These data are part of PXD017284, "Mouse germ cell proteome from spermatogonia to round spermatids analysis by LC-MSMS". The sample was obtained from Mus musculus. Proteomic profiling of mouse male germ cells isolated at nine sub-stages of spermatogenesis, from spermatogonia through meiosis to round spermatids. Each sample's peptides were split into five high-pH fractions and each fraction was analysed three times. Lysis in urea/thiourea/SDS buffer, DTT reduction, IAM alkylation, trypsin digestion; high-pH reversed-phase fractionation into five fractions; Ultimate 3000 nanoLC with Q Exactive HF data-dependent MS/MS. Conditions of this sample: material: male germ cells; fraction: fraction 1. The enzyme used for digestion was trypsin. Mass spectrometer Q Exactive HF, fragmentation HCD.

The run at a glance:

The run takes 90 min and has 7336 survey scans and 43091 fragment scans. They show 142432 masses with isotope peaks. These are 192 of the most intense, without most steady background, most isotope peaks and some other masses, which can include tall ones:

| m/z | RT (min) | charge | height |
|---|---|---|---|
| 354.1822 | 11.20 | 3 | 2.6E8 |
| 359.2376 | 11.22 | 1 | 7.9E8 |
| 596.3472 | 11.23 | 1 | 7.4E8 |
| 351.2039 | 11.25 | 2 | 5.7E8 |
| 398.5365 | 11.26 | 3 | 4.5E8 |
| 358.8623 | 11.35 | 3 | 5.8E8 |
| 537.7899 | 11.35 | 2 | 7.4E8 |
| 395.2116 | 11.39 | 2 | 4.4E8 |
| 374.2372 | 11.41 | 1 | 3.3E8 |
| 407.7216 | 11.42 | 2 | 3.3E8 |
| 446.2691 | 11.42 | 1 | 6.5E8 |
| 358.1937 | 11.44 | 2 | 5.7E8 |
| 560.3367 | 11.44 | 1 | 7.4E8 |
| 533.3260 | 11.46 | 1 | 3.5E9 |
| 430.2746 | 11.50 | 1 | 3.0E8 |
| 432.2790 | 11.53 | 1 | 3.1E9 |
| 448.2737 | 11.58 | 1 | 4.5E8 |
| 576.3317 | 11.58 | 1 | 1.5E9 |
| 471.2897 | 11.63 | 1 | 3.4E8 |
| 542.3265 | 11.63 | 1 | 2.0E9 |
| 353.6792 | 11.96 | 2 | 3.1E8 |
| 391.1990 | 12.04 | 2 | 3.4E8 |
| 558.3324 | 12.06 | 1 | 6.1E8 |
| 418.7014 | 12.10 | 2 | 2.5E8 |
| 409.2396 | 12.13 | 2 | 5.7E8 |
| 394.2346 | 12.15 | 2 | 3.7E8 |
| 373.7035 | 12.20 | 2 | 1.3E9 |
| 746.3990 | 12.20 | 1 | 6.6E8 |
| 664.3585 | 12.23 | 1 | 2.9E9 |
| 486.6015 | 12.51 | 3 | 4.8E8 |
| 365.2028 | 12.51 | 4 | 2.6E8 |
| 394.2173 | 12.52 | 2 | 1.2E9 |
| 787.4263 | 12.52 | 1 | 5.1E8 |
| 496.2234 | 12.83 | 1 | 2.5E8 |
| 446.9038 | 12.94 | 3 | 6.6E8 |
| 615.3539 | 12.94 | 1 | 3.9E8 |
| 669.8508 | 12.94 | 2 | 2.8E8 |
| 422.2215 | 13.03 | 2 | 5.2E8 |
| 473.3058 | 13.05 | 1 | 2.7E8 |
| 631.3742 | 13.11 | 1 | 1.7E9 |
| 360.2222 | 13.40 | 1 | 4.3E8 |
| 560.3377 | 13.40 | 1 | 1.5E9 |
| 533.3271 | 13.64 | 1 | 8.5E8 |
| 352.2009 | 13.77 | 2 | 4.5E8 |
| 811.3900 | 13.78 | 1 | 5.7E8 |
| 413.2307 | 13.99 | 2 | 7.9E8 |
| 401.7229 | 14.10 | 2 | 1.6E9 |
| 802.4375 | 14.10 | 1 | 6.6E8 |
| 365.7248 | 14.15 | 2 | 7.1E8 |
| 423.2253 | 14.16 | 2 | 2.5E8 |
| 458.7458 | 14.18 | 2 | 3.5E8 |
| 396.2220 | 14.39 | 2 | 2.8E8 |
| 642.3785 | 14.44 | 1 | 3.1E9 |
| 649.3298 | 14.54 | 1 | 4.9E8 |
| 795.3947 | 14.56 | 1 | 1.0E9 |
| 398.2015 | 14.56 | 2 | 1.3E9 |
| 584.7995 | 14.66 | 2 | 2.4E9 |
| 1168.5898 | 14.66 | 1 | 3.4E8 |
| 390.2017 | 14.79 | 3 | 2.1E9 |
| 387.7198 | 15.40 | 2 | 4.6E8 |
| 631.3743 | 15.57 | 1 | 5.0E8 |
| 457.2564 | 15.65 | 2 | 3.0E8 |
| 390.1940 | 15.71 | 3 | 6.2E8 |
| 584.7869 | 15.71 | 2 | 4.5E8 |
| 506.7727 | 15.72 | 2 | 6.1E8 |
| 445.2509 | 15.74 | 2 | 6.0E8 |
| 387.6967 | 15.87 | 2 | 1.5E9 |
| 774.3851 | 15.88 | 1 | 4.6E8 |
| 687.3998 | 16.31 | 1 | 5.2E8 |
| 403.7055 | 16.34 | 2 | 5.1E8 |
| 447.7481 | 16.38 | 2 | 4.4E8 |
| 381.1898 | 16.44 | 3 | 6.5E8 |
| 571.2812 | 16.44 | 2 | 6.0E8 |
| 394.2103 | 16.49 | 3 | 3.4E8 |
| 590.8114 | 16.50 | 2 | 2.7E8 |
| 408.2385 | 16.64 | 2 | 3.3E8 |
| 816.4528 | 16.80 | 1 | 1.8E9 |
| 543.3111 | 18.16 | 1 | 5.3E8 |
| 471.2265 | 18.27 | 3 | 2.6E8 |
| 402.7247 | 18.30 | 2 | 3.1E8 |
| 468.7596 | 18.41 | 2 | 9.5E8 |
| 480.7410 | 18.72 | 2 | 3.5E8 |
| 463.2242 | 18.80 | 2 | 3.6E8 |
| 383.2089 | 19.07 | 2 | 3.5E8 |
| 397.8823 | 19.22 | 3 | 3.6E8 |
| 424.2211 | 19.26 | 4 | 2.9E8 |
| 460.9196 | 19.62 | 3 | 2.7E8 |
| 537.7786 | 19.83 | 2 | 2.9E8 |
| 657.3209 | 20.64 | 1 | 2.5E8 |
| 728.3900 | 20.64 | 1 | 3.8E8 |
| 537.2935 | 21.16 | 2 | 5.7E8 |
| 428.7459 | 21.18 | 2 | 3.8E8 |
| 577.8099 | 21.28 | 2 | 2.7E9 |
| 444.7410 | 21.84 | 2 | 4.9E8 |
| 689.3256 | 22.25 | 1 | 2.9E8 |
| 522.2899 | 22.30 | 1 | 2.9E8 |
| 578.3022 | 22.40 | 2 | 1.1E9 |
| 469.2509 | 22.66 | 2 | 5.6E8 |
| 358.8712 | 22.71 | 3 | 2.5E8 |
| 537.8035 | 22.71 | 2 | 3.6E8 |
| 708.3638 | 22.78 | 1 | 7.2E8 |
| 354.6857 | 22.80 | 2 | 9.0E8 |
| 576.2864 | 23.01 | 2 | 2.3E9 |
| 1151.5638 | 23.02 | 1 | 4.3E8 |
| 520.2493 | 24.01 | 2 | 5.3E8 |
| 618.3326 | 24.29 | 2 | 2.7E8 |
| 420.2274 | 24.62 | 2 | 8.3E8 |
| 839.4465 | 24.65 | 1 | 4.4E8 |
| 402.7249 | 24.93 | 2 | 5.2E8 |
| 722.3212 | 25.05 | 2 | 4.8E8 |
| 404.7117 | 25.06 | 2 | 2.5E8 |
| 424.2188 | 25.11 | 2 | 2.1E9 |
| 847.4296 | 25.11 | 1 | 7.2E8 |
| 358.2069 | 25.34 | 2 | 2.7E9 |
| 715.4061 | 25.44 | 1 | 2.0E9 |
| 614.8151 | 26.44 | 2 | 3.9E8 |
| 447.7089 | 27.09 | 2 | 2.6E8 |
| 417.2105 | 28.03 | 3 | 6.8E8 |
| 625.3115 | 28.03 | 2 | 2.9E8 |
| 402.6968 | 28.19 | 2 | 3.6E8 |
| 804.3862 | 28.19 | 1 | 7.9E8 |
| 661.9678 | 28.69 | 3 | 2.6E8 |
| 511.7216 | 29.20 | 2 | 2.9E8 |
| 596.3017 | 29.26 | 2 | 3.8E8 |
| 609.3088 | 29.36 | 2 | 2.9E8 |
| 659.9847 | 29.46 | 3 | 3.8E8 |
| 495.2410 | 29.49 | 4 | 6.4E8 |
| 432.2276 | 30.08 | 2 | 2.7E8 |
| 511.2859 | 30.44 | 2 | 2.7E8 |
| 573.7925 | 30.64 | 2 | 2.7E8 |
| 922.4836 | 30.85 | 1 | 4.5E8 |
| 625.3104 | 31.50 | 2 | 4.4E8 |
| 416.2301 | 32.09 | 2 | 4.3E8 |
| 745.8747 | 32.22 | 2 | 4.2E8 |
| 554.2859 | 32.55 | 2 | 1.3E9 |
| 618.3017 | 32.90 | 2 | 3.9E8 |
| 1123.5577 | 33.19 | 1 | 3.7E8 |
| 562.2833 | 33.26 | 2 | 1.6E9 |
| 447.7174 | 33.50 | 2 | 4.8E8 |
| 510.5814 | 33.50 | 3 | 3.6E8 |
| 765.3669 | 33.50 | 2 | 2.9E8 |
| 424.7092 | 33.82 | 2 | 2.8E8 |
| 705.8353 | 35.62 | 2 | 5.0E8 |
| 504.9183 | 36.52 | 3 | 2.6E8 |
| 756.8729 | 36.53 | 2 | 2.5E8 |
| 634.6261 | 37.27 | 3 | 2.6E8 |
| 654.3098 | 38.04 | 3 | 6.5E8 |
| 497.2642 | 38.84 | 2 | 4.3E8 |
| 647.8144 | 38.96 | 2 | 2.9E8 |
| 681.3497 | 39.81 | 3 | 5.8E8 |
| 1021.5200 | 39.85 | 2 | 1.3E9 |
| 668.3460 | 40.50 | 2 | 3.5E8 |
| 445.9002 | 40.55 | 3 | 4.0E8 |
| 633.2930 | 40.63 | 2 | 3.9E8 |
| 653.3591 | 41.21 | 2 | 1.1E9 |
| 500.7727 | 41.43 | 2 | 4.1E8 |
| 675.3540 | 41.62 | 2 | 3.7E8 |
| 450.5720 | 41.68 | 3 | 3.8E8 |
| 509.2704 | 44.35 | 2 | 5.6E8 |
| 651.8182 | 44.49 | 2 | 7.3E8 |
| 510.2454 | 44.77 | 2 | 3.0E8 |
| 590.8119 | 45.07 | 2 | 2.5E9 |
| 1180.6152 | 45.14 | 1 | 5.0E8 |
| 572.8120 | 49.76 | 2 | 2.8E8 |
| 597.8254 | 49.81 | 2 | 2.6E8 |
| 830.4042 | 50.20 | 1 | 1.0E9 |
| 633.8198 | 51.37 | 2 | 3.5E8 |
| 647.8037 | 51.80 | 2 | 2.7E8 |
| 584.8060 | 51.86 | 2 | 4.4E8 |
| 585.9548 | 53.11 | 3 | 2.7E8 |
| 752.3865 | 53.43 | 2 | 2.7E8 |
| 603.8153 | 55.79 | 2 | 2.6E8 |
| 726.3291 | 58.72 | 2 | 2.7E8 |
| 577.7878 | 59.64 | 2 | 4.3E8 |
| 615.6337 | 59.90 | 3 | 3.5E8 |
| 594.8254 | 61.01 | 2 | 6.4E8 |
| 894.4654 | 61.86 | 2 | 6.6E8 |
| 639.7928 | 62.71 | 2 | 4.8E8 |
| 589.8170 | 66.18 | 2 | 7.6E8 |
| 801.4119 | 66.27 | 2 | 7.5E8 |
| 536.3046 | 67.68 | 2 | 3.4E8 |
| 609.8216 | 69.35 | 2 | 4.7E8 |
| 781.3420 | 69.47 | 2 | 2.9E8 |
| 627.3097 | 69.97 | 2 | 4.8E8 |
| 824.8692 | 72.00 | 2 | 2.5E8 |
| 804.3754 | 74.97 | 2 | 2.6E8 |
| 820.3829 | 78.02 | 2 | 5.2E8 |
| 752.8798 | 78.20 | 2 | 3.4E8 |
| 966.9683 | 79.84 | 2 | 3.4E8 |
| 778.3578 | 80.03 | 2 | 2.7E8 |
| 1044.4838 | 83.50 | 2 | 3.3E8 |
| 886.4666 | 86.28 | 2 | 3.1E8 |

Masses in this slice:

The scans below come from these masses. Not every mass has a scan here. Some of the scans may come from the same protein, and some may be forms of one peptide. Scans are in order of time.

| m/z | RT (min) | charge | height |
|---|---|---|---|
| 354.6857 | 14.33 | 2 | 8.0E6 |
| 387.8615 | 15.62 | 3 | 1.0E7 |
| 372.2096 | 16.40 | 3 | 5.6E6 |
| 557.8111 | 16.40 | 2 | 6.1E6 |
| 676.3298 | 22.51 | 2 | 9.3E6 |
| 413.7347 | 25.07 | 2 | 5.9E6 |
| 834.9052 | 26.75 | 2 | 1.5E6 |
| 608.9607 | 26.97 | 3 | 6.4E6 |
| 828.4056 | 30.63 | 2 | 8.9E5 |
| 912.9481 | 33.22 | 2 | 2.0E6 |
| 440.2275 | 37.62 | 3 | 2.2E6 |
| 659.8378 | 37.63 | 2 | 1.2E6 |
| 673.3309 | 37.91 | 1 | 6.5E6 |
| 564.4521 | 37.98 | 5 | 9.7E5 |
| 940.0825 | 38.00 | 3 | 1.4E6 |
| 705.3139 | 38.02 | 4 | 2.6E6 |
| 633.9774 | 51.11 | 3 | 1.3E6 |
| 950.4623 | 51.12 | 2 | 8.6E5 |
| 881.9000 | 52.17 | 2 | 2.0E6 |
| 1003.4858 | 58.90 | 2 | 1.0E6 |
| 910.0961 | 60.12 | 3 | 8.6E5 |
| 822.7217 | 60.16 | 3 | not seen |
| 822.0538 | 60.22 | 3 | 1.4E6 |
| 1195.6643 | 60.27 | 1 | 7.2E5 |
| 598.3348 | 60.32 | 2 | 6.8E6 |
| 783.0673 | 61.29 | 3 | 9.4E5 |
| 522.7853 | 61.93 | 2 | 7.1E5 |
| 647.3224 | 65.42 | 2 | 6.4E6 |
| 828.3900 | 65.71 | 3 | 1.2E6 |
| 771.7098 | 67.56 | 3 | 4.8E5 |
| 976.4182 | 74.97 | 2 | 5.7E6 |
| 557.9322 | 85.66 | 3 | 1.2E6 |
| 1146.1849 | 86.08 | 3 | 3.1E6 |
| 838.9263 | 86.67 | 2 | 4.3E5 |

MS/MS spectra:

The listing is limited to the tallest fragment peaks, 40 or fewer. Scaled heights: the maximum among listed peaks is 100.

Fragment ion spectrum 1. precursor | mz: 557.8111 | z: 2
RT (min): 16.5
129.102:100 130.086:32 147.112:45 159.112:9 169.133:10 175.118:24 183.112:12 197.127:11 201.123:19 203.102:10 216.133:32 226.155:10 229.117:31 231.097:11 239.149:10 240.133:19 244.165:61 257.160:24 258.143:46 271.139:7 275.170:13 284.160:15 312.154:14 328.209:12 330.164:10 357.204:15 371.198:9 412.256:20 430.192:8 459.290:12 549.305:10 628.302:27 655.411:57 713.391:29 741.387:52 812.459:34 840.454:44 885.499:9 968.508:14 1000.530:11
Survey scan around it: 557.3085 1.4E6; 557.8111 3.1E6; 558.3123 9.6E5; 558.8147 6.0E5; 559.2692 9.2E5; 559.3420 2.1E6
Peak assignments:
y1 +K 147.112
y2 +Q 275.170
y4^2 +LV 244.165
b3 +VDR 371.198
b5 +EQ 628.302
b6 +L 741.387
b7 +V 840.454
b8 +Q 968.508
y1-H2O 129.102
y1-NH3 130.086
y2-H2O 257.160
y2-NH3 258.143
a6 713.391
a7 812.459
p-NH3^2 549.305
Proposed sequence: VDREQLVQK
Match confidence: 0.99
Source protein: 14-3-3 protein gamma (Ywhag, P61982)

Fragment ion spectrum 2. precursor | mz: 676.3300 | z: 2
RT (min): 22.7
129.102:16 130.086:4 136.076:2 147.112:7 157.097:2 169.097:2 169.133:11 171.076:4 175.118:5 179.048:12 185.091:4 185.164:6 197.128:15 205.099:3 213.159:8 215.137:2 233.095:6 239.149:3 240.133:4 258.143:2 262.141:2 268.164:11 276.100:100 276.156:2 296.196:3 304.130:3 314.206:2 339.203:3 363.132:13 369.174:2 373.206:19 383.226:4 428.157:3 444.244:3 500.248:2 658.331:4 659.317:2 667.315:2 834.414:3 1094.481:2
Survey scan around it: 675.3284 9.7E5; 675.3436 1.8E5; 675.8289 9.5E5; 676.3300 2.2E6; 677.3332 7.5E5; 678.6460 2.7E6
Peak assignments:
y1 +K 147.112
y2 +D 262.141
y1-H2O 129.102
y1-NH3 130.086
b2-H2O 239.149
b2-NH3 240.133
b3-NH3 369.174
Proposed sequence: QKEMLQAQMDK picked at isotope +2
Match confidence: 0.55
Source protein: Stalled ribosome sensor GCN1 (Gcn1, E9PVA8), if the peptide is right

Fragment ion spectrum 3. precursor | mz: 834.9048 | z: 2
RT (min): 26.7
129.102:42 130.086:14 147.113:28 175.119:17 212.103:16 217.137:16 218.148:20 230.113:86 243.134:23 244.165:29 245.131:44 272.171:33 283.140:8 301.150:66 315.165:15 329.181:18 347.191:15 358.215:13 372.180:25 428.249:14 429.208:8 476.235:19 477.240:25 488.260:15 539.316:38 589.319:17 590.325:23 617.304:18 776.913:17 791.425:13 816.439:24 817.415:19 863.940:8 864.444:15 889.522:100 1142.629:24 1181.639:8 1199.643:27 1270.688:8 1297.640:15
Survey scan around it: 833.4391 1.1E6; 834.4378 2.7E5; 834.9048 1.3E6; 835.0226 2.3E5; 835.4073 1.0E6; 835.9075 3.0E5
Peak assignments:
y1 +K 147.113
y2 +P 244.165
y5 +PPT 539.316
y8 +PPR 889.522
b2 +TQ 230.113
b3 +A 301.150
b5 +AG 429.208
y1-H2O 129.102
y1-NH3 130.086
y11-H3PO4 1142.629
y12-H3PO4 1199.643
y13-H3PO4 1270.688
b2-H2O 212.103
b3-H2O 283.140
Proposed sequence: TQAAGPSS(+79.97)PPRPPTPK
Match confidence: 0.85
Competing matches: TQAAGPS(+79.97)SPPRPPTPK, probability 0.10
The fragments leave the site open.
Source protein: DNA repair protein XRCC1 (Xrcc1, Q60596)

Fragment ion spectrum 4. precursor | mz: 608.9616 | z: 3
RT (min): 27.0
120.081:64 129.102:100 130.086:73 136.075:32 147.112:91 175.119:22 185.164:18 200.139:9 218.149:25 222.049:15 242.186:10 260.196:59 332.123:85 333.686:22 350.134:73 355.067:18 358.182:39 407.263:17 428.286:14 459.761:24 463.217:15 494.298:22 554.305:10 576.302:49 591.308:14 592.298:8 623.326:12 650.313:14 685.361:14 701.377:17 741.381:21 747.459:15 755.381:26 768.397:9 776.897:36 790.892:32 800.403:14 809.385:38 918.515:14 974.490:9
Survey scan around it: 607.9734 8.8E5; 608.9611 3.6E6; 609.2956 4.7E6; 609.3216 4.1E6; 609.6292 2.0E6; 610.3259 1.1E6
Peak assignments: nothing assigned
Proposed sequence: unassigned

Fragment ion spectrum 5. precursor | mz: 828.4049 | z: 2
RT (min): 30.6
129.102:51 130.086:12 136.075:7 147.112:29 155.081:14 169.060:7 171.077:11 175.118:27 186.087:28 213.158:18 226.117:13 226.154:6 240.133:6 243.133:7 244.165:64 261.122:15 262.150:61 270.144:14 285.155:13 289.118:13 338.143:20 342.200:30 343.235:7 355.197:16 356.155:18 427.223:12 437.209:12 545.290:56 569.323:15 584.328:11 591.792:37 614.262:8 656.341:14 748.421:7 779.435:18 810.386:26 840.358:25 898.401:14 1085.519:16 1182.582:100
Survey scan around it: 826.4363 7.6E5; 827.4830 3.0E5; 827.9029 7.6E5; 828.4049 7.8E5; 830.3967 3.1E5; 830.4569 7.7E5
Peak assignments: nothing assigned
Proposed sequence: no peptide assigned

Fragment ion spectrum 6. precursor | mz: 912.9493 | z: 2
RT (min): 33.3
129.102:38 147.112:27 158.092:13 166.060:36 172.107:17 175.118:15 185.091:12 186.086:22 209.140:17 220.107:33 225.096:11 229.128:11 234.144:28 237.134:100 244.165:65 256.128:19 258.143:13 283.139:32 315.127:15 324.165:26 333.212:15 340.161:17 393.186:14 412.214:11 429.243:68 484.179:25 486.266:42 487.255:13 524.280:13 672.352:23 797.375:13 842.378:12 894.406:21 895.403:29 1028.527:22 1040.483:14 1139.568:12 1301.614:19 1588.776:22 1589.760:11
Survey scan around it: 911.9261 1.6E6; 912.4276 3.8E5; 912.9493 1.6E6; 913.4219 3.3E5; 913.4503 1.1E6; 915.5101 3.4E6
Peak assignments:
y1 +K 147.112
y2 +P 244.165
y9 1028.527
y12 +GDT 1301.614
y15 +SSL 1588.776
b2 +VH 237.134
b3 +S 324.165
b5 +SL 524.280
b8 +GDT 797.375
y1-H2O 129.102
b4-H2O 393.186
a2 209.140
int(SLG) 258.143
Proposed sequence: VHSSLGDTPQSEETLPK
Match confidence: 0.90
Source protein: Histone-lysine N-methyltransferase EHMT2 (Ehmt2, Q9Z148)

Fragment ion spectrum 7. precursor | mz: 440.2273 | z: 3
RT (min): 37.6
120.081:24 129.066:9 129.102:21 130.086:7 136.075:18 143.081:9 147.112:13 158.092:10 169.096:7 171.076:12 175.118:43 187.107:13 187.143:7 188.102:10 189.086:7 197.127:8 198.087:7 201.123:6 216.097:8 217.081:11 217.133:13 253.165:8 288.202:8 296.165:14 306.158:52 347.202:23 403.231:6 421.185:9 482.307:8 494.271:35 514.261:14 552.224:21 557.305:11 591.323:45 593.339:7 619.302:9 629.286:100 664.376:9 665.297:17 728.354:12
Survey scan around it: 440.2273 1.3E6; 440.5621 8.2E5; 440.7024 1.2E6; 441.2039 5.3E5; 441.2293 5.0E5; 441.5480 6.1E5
Peak assignments:
y1 +R 175.118
y3 +TA 347.202
y4 +F 494.271
y5 +P 591.323
y5^2 296.165
b4 514.261
b5 +D 629.286
b6 +V 728.354
y1-NH3 158.092
b2-NH3 253.165
int(VP) 197.127
F immonium 120.081
Proposed sequence: LREDDVPFTAR
Match confidence: 0.99
Source protein: GATOR1 complex protein NPRL3 (Nprl3, Q8VIJ8)

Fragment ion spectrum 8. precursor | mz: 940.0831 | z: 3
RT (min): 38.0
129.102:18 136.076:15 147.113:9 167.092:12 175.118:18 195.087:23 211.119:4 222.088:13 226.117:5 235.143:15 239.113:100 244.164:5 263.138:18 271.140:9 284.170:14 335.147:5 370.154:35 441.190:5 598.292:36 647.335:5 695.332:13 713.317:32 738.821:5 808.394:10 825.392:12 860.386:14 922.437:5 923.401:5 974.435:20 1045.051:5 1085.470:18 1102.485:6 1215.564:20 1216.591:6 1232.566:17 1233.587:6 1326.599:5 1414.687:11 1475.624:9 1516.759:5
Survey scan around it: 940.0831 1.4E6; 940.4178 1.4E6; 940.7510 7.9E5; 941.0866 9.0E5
Peak assignments:
y1 +K 147.113
y2 +H 284.170
y4^2 +EQ 271.140
y5 +G 598.292
y6 +N(+0.98) 713.317
y7 +F 860.386
y8 +N 974.435
y9 +Q 1102.485
y10 +L 1215.564
y12 +AQ 1414.687
b2 +TH 239.113
b3 +M 370.154
b4 +A 441.190
b13 1475.624
y1-H2O 129.102
y9-NH3 1085.470
y11-NH3 1326.599
a2 211.119
Y immonium 136.076
Proposed sequence: THMADENKNEYAAQLQNFN(+0.98)GEQHK
Match confidence: 0.99
Source protein: Formin-binding protein 1-like (Fnbp1l, Q8K012)

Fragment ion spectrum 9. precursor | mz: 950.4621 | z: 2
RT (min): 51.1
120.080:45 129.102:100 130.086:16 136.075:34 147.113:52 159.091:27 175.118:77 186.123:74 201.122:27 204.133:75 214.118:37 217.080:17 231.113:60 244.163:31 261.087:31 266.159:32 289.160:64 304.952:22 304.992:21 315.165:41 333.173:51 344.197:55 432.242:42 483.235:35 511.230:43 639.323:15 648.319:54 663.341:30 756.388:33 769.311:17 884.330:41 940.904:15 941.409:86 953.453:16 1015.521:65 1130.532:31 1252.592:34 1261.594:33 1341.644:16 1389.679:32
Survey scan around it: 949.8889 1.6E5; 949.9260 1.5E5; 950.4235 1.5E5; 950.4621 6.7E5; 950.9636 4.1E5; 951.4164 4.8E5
Peak assignments:
y1 +K 147.113
y2 +G 204.133
y3 +E 333.173
y4 +V 432.242
y6 +SE 648.319
y11 1261.594
y12 +K 1389.679
b2 +ME 261.087
b4 +IH 511.230
b5 +K 639.323
b8 +NEA 953.453
b10 +WL 1252.592
y1-H2O 129.102
y1-NH3 130.086
y2-H2O 186.123
y3-H2O 315.165
y10-NH3 1130.532
a4 483.235
W immonium 159.091
Proposed sequence: MEIHKNEAWLSEVEGK
Match confidence: 0.99
Source protein: Formin-binding protein 1-like (Fnbp1l, Q8K012)

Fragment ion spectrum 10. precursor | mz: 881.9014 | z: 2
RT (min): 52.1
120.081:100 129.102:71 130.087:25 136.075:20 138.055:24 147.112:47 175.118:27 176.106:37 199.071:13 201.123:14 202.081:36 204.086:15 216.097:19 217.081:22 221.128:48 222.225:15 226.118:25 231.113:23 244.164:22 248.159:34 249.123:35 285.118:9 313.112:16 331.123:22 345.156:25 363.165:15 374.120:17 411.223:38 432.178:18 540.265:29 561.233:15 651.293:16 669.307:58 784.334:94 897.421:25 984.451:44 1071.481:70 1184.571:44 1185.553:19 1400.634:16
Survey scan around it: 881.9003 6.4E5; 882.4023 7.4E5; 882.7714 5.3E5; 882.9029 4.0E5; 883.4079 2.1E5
Peak assignments:
y1 +K 147.112
y2 +T 248.159
y3 +Y 411.223
y4 +E 540.265
y5 +E 669.307
y6 +N(+0.98) 784.334
y7 +L 897.421
y8 +S 984.451
y9 +S 1071.481
y10 +L 1184.571
y12 +SE 1400.634
b2 +FT 249.123
b3 +N 363.165
y1-H2O 129.102
y1-NH3 130.087
y5-H2O 651.293
b2-H2O 231.113
b3-H2O 345.156
b5-H2O 561.233
a2 221.128
int(SE-H2O) 199.071
int(LS) 201.123
int(NS) 202.081
int(TN) 216.097
int(SE) 217.081
int(NSE-H2O) 313.112
int(NSE) 331.123
int(N(+0.98)EE) 374.120
F immonium 120.081
Y immonium 136.075
Proposed sequence: FTNSELSSLN(+0.98)EEYTK
Match confidence: 0.99
Source protein: DNA mismatch repair protein Msh2 (Msh2, P43247)

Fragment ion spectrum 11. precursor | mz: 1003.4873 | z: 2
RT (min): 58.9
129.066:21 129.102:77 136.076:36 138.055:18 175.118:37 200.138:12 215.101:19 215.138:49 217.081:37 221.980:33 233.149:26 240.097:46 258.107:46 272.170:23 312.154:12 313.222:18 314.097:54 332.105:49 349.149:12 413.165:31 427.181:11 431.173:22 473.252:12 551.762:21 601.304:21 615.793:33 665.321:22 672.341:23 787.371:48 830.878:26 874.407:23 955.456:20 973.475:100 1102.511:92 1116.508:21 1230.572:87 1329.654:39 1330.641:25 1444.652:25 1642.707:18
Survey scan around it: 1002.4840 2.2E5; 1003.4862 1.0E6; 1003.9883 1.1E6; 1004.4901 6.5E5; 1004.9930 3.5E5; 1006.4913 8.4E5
Peak assignments:
y2 +LT 233.149
b3 +KLA 313.222
b4 +C(+57.02) 473.252
b5 +Q 601.304
b6 +A 672.341
b7 +D 787.371
b8 +S 874.407
b9 +V 973.475
b10 +E 1102.511
b10^2 551.762
b11 +Q 1230.572
b11^2 615.793
b12 +V 1329.654
b12^2 665.321
b13 +D 1444.652
b15^2 +DT 830.878
y2-H2O 215.138
b9-H2O 955.456
b15-H2O 1642.707
int(VD) 215.101
int(DT) 217.081
int(EQ-H2O) 240.097
int(EQ) 258.107
int(DDT-H2O) 314.097
int(DDT) 332.105
int(DSVE) 431.173
Proposed sequence: KLAC(+57.02)QADSVEQVDDTILT
Match confidence: 0.99
Source protein: Stalled ribosome sensor GCN1 (Gcn1, E9PVA8)

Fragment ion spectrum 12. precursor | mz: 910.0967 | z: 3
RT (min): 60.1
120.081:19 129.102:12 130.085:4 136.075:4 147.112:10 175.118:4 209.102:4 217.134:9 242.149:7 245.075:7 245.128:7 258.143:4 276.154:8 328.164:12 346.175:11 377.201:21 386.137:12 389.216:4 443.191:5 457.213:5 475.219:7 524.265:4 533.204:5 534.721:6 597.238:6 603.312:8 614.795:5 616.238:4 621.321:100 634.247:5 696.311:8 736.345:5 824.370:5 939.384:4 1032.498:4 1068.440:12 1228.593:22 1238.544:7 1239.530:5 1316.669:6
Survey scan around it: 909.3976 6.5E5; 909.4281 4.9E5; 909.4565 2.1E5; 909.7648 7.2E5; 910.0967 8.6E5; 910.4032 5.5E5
Peak assignments:
y1 +K 147.112
y10 1228.593
y10^2 614.795
b2 +HA 209.102
b5 +C(+57.02)VE 597.238
b6 +V 696.311
b7 +Q 824.370
b8 +D 939.384
b9 +E 1068.440
b9^2 534.721
b11 +VA 1238.544
y1-H2O 129.102
y1-NH3 130.085
F immonium 120.081
Proposed sequence: HAC(+57.02)VEVQDEVAFIPNDVHFEKDK picked at isotope +2
Match confidence: 0.90
Source protein: DNA mismatch repair protein Msh2 (Msh2, P43247)

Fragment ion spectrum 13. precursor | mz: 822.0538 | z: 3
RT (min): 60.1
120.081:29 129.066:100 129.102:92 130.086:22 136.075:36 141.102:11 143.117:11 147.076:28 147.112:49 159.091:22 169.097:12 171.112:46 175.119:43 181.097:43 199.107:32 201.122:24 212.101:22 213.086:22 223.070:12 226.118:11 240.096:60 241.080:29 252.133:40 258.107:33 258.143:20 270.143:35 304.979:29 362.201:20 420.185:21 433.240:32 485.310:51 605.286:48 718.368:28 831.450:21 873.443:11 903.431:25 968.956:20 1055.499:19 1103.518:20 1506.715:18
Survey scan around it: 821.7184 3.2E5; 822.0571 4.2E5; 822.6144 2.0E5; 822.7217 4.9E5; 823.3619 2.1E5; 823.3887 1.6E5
Peak assignments:
y1 +K 147.112
y3 +SQ 362.201
y4 +A 433.240
y6 +GD 605.286
y7 +L 718.368
y8 +L 831.450
y14 1506.715
y17^2 +GLE 903.431
y18^2 +M 968.956
y21^2 +PTA 1103.518
b2 +EQ 258.107
y1-H2O 129.102
y1-NH3 130.086
y2-NH3 258.143
b2-H2O 240.096
b2-NH3 241.080
int(PTA-H2O) 252.133
int(PTA) 270.143
Proposed sequence: EQPTAMGLESEDTDKLLGDASQK picked at isotope +1
Match confidence: 0.90
Source protein: mRNA-decapping enzyme 1A (Dcp1a, Q91YD3)

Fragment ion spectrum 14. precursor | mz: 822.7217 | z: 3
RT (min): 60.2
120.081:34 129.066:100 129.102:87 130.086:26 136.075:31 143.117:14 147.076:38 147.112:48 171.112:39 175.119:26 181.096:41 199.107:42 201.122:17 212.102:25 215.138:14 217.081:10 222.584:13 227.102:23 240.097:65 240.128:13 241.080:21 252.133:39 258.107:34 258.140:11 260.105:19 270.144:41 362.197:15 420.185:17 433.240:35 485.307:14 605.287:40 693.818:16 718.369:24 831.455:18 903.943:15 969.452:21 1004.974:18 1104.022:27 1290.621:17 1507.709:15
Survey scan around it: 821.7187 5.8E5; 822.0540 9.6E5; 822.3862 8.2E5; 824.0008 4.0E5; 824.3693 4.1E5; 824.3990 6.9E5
Peak assignments:
y1 +K 147.112
y3 +SQ 362.197
y4 +A 433.240
y6 +GD 605.287
y7 +L 718.369
y8 +L 831.455
b2 +EQ 258.107
y1-H2O 129.102
y1-NH3 130.086
y2-NH3 258.140
b2-H2O 240.097
b2-NH3 241.080
int(PTA-H2O) 252.133
int(AMG) 260.105
int(PTA) 270.144
Proposed sequence: EQPTAMGLESEDTDKLLGDASQK picked at isotope +3
Match confidence: 0.90
Source protein: mRNA-decapping enzyme 1A (Dcp1a, Q91YD3)

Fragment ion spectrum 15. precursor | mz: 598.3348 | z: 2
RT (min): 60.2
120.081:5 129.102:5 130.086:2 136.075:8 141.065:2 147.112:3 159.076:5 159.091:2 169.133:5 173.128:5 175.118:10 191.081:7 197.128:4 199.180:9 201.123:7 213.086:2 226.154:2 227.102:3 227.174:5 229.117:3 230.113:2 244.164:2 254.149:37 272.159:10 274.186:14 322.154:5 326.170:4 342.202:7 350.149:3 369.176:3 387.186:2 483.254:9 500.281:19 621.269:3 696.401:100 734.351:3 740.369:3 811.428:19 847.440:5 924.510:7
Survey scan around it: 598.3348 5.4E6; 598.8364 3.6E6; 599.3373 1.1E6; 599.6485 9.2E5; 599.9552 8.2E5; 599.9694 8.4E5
Peak assignments:
y1 +R 175.118
y2 +V 274.186
y7 811.428
y8 +L 924.510
b2 +AS 159.076
b3 +L 272.159
y4-NH3 483.254
b2-H2O 141.065
b3-H2O 254.149
a3 244.164
int(PV-CO) 169.133
int(SL-CO) 173.128
int(PV) 197.128
int(LL-CO) 199.180
int(SL) 201.123
int(DP) 213.086
int(PE) 227.102
int(LL) 227.174
int(LD) 229.117
int(LDP) 326.170
int(LLD) 342.202
Proposed sequence: ASLLDPVPEVR
Match confidence: 0.99
Source protein: Stalled ribosome sensor GCN1 (Gcn1, E9PVA8)

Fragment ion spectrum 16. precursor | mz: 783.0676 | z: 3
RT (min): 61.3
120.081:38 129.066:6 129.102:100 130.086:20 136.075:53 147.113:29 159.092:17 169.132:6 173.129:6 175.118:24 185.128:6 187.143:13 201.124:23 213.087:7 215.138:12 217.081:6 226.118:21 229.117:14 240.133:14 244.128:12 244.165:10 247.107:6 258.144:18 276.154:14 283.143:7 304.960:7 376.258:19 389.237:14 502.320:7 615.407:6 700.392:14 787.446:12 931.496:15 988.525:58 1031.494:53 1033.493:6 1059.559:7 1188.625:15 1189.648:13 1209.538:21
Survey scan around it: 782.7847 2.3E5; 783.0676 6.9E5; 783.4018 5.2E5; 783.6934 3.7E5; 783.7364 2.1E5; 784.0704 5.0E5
Peak assignments:
y1 +K 147.113
y2 +E 276.154
y3 +L 389.237
y4 +I 502.320
y5 +I 615.407
y7 +GD 787.446
y9 +GS 931.496
y10 +G 988.525
y11 +A 1059.559
b7 700.392
b10 +SED 1031.494
y1-H2O 129.102
y1-NH3 130.086
y2-H2O 258.144
Proposed sequence: KLNSGSLSEDLGSAGGSGDIILEK
Match confidence: 0.90
Source protein: Histone-lysine N-methyltransferase EHMT2 (Ehmt2, Q9Z148)

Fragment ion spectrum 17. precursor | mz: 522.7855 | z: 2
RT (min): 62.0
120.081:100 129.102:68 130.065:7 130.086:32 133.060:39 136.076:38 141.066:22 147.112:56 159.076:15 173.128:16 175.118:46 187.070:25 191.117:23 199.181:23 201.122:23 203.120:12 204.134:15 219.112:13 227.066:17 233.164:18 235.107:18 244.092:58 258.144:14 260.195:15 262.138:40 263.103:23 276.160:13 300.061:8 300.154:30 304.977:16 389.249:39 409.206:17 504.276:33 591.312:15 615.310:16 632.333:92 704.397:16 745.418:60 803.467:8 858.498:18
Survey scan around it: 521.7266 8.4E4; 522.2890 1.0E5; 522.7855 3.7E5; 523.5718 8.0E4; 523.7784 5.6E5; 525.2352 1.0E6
Peak assignments:
y1 +R 175.118
y3 +IT 389.249
y4 +D 504.276
y5 +Q 632.333
y6 +L 745.418
y7 +L 858.498
b2 +AD 187.070
b3 +L 300.154
y5-NH3 615.310
a2 159.076
Proposed sequence: ADLLQDITR
Match confidence: 0.99
Source protein: Vimentin-type intermediate filament-associated coiled-coil protein (Vmac, Q8BP01)

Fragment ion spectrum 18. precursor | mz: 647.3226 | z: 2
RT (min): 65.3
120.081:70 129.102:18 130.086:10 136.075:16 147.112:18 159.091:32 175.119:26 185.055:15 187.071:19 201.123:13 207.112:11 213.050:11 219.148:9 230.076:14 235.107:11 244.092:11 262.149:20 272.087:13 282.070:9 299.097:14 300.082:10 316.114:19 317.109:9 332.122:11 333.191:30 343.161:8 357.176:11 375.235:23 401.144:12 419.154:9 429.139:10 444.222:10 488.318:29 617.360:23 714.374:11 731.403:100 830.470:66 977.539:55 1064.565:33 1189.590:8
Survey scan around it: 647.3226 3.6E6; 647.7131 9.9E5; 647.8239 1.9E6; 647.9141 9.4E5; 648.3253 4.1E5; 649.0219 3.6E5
Peak assignments:
y1 +R 175.119
y2 +S 262.149
y3 +I 375.235
y4 +I 488.318
y5 +E 617.360
y6 +N 731.403
y7 +V 830.470
y8 +F 977.539
y9 +S 1064.565
b2 +N(+0.98)N 230.076
b3 +S 317.109
y6-NH3 714.374
b2-NH3 213.050
b3-H2O 299.097
b3-NH3 300.082
int(IS) 201.123
int(SF-CO) 207.112
int(SF) 235.107
int(NE) 244.092
int(VNE) 343.161
int(NEI) 357.176
F immonium 120.081
Proposed sequence: N(+0.98)NSFVNEIISR
Match confidence: 0.70
Competing matches: NN(+0.98)SFVNEIISR, probability 0.30
The fragments leave the site open.
Source protein: DNA mismatch repair protein Msh2 (Msh2, P43247)

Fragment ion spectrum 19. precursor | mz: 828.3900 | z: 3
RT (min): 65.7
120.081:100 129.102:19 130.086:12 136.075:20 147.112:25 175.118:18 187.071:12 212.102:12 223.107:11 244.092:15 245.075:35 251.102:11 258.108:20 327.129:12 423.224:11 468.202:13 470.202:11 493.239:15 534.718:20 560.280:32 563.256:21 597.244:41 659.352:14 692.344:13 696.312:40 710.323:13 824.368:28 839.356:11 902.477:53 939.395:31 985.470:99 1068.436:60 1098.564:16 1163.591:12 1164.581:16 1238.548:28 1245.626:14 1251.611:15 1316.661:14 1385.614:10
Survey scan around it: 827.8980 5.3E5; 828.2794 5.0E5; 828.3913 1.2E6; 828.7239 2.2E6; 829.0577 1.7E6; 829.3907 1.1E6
Peak assignments:
y1 +K 147.112
y3 +FE 423.224
y4 +H 560.280
y5 +V 659.352
y8 +PND 985.470
y8^2 493.239
y9 +I 1098.564
y10 +F 1245.626
y11 +A 1316.661
b4 468.202
b5 +E 597.244
b6 +V 696.312
b7 +Q 824.368
b8 +D 939.395
b8^2 470.202
b9 +E 1068.436
b9^2 534.718
b11 +VA 1238.548
b12 +F 1385.614
y1-H2O 129.102
y1-NH3 130.086
int(PN) 212.102
int(QD) 244.092
int(DE) 245.075
int(PND) 327.129
int(PNDVH) 563.256
int(PNDVHF) 710.323
F immonium 120.081
Proposed sequence: HAC(+57.02)VEVQDEVAFIPNDVHFEK
Match confidence: 0.99
Source protein: DNA mismatch repair protein Msh2 (Msh2, P43247)

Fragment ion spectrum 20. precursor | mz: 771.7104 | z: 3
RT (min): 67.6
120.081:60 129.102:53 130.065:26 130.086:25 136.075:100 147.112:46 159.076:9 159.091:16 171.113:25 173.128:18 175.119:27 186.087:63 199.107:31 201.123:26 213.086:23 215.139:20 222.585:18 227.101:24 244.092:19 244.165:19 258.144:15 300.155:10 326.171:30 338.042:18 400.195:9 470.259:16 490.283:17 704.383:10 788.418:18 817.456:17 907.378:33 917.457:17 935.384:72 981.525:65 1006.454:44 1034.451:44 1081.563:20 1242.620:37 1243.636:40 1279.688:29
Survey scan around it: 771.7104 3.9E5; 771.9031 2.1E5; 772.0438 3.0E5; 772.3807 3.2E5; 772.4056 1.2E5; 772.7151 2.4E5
Peak assignments:
y1 +K 147.112
y4 +TLE 490.283
y6 +DV 704.383
y7 +I 817.456
y9 +TY 1081.563
y11 +PT 1279.688
b3 +RQN(+0.98) 400.195
b8 935.384
b9 +V 1034.451
y1-H2O 129.102
y1-NH3 130.086
y2-H2O 258.144
y18-NH3^2 1006.454
int(PTT) 300.155
Y immonium 136.075
Proposed sequence: RQN(+0.98)GEEGYVPTTYIDVTLEK
Match confidence: 0.90
Source protein: Formin-binding protein 1-like (Fnbp1l, Q8K012)

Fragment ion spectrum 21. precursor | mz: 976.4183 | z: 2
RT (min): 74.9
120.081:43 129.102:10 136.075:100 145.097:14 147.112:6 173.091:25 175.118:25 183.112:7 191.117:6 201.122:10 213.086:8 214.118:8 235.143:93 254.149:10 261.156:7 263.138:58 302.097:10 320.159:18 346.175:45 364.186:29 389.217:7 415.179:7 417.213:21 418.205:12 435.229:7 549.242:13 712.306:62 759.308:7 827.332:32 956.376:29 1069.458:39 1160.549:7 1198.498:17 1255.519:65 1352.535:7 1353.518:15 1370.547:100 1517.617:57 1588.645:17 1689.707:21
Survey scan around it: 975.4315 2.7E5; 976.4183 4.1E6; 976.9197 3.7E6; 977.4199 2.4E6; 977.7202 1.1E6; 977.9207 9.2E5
Peak assignments:
y1 +R 175.118
y3 +NE 418.205
y4 +M 549.242
y5 +Y 712.306
y6 +D 827.332
y7 +E 956.376
y8 +L 1069.458
y9 +E 1198.498
y10 +G 1255.519
y11 +N(+0.98) 1370.547
y12 +F 1517.617
y12^2 759.308
y13 +A 1588.645
y14 +T 1689.707
b2 +YV 263.138
b3 +T 364.186
y11-H2O 1352.535
y11-NH3 1353.518
b3-H2O 346.175
b4-H2O 417.213
a2 235.143
int(TA-CO) 145.097
int(TA) 173.091
int(VT-H2O) 183.112
int(VT) 201.122
int(N(+0.98)GE) 302.097
int(TAF) 320.159
int(N(+0.98)GEL) 415.179
F immonium 120.081
Y immonium 136.075
Proposed sequence: YVTAFN(+0.98)GELEDYMNER
Match confidence: 0.99
Source protein: DNA repair protein XRCC1 (Xrcc1, Q60596)

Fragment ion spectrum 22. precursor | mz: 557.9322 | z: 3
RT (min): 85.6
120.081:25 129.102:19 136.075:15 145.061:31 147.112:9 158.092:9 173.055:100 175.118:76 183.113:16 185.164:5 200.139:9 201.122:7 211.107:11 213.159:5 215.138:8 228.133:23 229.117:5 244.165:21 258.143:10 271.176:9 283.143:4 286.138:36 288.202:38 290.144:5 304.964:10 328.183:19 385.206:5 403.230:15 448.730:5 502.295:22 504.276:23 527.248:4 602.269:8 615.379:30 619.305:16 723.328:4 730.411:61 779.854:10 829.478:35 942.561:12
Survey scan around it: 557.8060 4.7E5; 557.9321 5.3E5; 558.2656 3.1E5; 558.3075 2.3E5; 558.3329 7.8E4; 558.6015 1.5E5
Peak assignments:
y1 +R 175.118
y2 +L 288.202
y4 +SE 504.276
y5 +D 619.305
y13^2 779.854
b2 +LN 228.133
y1-NH3 158.092
y2-NH3 271.176
b2-NH3 211.107
a2 200.139
F immonium 120.081
Proposed sequence: LNLVEAFVEDSELR + a calcium ion in place of two protons (+37.947 Da) (site open)
Match confidence: 0.40
Source protein: DNA mismatch repair protein Msh2 (Msh2, P43247), if the peptide is right

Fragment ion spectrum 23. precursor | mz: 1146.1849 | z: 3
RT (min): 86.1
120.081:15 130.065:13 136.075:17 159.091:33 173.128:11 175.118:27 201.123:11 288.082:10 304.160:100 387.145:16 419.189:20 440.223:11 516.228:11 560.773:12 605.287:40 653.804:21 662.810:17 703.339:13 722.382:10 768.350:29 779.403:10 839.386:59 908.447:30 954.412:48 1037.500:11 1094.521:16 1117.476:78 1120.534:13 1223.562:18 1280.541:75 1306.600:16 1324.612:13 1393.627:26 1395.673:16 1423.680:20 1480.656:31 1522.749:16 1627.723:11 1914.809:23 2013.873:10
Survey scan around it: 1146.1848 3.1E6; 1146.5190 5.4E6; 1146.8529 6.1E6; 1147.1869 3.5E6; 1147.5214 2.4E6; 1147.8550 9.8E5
Peak assignments:
y1 +R 175.118
y2 +E 304.160
y3 +D 419.189
y5 +SV 605.287
y6 +Y 768.350
y7 +A 839.386
y8 +D 954.412
y9 +Y 1117.476
y10 +Y 1280.541
y11 +L 1393.627
y12 +S 1480.656
y13 +F 1627.723
y16 +GDD 1914.809
y17 +V 2013.873
b4 440.223
b7 +PLE 779.403
b8 +E 908.447
b9 +W 1094.521
b10 +E 1223.562
b11 +T 1324.612
b11^2 662.810
b12 +V 1423.680
b13 +V 1522.749
b11-H2O 1306.600
b11-H2O^2 653.804
b12-H2O^2 703.339
int(TV-CO) 173.128
int(TV) 201.123
int(GDD) 288.082
int(PRPLEE) 722.382
F immonium 120.081
Y immonium 136.075
W immonium 159.091
Proposed sequence: GEPRPLEEWETVVGDDFSLYYDAYSVDER
Match confidence: 0.99
Source protein: Histone-lysine N-methyltransferase EHMT2 (Ehmt2, Q9Z148)

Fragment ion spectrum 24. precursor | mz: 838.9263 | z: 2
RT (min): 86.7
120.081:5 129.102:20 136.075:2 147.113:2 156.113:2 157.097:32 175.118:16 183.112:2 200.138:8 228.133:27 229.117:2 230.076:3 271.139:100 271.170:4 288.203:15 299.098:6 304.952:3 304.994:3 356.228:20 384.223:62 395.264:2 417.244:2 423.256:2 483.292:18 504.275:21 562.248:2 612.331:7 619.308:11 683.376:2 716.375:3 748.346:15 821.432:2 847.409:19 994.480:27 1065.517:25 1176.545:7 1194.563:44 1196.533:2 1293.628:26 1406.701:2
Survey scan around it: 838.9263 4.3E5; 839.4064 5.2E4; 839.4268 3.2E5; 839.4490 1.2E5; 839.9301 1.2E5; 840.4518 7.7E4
Peak assignments:
y1 +R 175.118
y2 +L 288.203
y3 +E 417.244
y4 +S 504.275
y5 +D 619.308
y6 +E 748.346
y7 +V 847.409
y8 +F 994.480
y9 +A 1065.517
y10 +E 1194.563
y11 +V 1293.628
y12 +L 1406.701
b1 +(+43.01)-L 157.097
b2 +N 271.139
b3 +L 384.223
b4 +V 483.292
b5 +E 612.331
b6 +A 683.376
y10-H2O 1176.545
a1 129.102
a3 356.228
int(NL-CO) 200.138
int(NL) 228.133
int(VE) 229.117
F immonium 120.081
Proposed sequence: (+43.01)-LNLVEAFVEDSELR
Match confidence: 0.90
Source protein: DNA mismatch repair protein Msh2 (Msh2, P43247)

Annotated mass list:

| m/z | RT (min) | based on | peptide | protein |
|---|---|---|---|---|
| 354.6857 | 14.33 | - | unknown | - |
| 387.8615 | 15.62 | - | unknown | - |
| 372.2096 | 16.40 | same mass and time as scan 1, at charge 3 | VDREQLVQK | Ywhag |
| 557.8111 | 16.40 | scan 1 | VDREQLVQK | Ywhag |
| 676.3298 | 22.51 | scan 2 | QKEMLQAQMDK picked at isotope +2 (uncertain) | Gcn1, if the peptide is right |
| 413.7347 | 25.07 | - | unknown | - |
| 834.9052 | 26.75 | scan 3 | TQAAGPSS(+79.97)PPRPPTPK (site uncertain) | Xrcc1 |
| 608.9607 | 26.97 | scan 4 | unknown | - |
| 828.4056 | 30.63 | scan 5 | unknown | - |
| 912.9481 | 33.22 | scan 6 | VHSSLGDTPQSEETLPK | Ehmt2 |
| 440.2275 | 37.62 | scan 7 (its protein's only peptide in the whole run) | LREDDVPFTAR | Nprl3 (rests on one peptide) |
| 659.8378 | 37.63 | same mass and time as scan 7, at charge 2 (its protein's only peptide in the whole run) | LREDDVPFTAR | Nprl3 (rests on one peptide) |
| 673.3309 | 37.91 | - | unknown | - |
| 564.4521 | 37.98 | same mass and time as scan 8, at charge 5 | THMADENKNEYAAQLQNFN(+0.98)GEQHK | Fnbp1l |
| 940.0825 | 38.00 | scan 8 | THMADENKNEYAAQLQNFN(+0.98)GEQHK | Fnbp1l |
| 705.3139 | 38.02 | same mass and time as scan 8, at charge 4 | THMADENKNEYAAQLQNFN(+0.98)GEQHK | Fnbp1l |
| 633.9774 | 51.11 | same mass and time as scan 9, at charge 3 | MEIHKNEAWLSEVEGK | Fnbp1l |
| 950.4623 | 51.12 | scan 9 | MEIHKNEAWLSEVEGK | Fnbp1l |
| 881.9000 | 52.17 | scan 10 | FTNSELSSLN(+0.98)EEYTK | Msh2 |
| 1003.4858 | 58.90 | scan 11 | KLAC(+57.02)QADSVEQVDDTILT | Gcn1 |
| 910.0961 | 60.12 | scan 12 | HAC(+57.02)VEVQDEVAFIPNDVHFEKDK picked at isotope +2 | Msh2 |
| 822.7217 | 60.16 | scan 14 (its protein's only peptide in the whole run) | EQPTAMGLESEDTDKLLGDASQK picked at isotope +3 | Dcp1a (rests on one peptide) |
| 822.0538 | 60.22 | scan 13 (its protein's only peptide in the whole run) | EQPTAMGLESEDTDKLLGDASQK picked at isotope +1 | Dcp1a (rests on one peptide) |
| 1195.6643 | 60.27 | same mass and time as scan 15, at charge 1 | ASLLDPVPEVR | Gcn1 |
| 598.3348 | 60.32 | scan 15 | ASLLDPVPEVR | Gcn1 |
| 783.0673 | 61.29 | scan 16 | KLNSGSLSEDLGSAGGSGDIILEK | Ehmt2 |
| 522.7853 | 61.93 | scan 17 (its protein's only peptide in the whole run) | ADLLQDITR | Vmac (rests on one peptide) |
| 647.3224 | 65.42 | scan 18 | N(+0.98)NSFVNEIISR (site uncertain) | Msh2 |
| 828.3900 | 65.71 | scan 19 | HAC(+57.02)VEVQDEVAFIPNDVHFEK | Msh2 |
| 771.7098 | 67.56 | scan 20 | RQN(+0.98)GEEGYVPTTYIDVTLEK | Fnbp1l |
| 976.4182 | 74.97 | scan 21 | YVTAFN(+0.98)GELEDYMNER | Xrcc1 |
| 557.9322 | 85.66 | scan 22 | LNLVEAFVEDSELR plus a calcium ion in place of two protons (+37.947 Da), site not determined (only a guess) | Msh2, if the peptide is right |
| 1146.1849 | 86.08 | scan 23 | GEPRPLEEWETVVGDDFSLYYDAYSVDER | Ehmt2 |
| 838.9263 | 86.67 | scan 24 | (+43.01)-LNLVEAFVEDSELR | Msh2 |

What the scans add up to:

- Scans 3 and 21: 2 peptides of DNA repair protein XRCC1 (Xrcc1, Q60596). These scans cover residues 439-454 and 563-578 of its 631 residues.
- Scans 6, 16 and 23: 3 peptides of Histone-lysine N-methyltransferase EHMT2 (Ehmt2, Q9Z148). These scans cover residues 94-110 and 282-334 of its 1263 residues.
- Scans 8, 9 and 20: 3 peptides of Formin-binding protein 1-like (Fnbp1l, Q8K012). These scans cover residues 179-202, 463-478 and 581-600 of its 605 residues.
- Scans 10, 12, 18, 19 and 24: 5 peptides of DNA mismatch repair protein Msh2 (Msh2, P43247). These scans cover residues 360-373, 551-565, 639-661 and 919-929 of its 935 residues. Scan 22 may belong here too.
- Scans 11 and 15: 2 peptides of Stalled ribosome sensor GCN1 (Gcn1, E9PVA8). These scans cover residues 1664-1674 and 2654-2671 of its 2671 residues. Scan 2 may belong here too.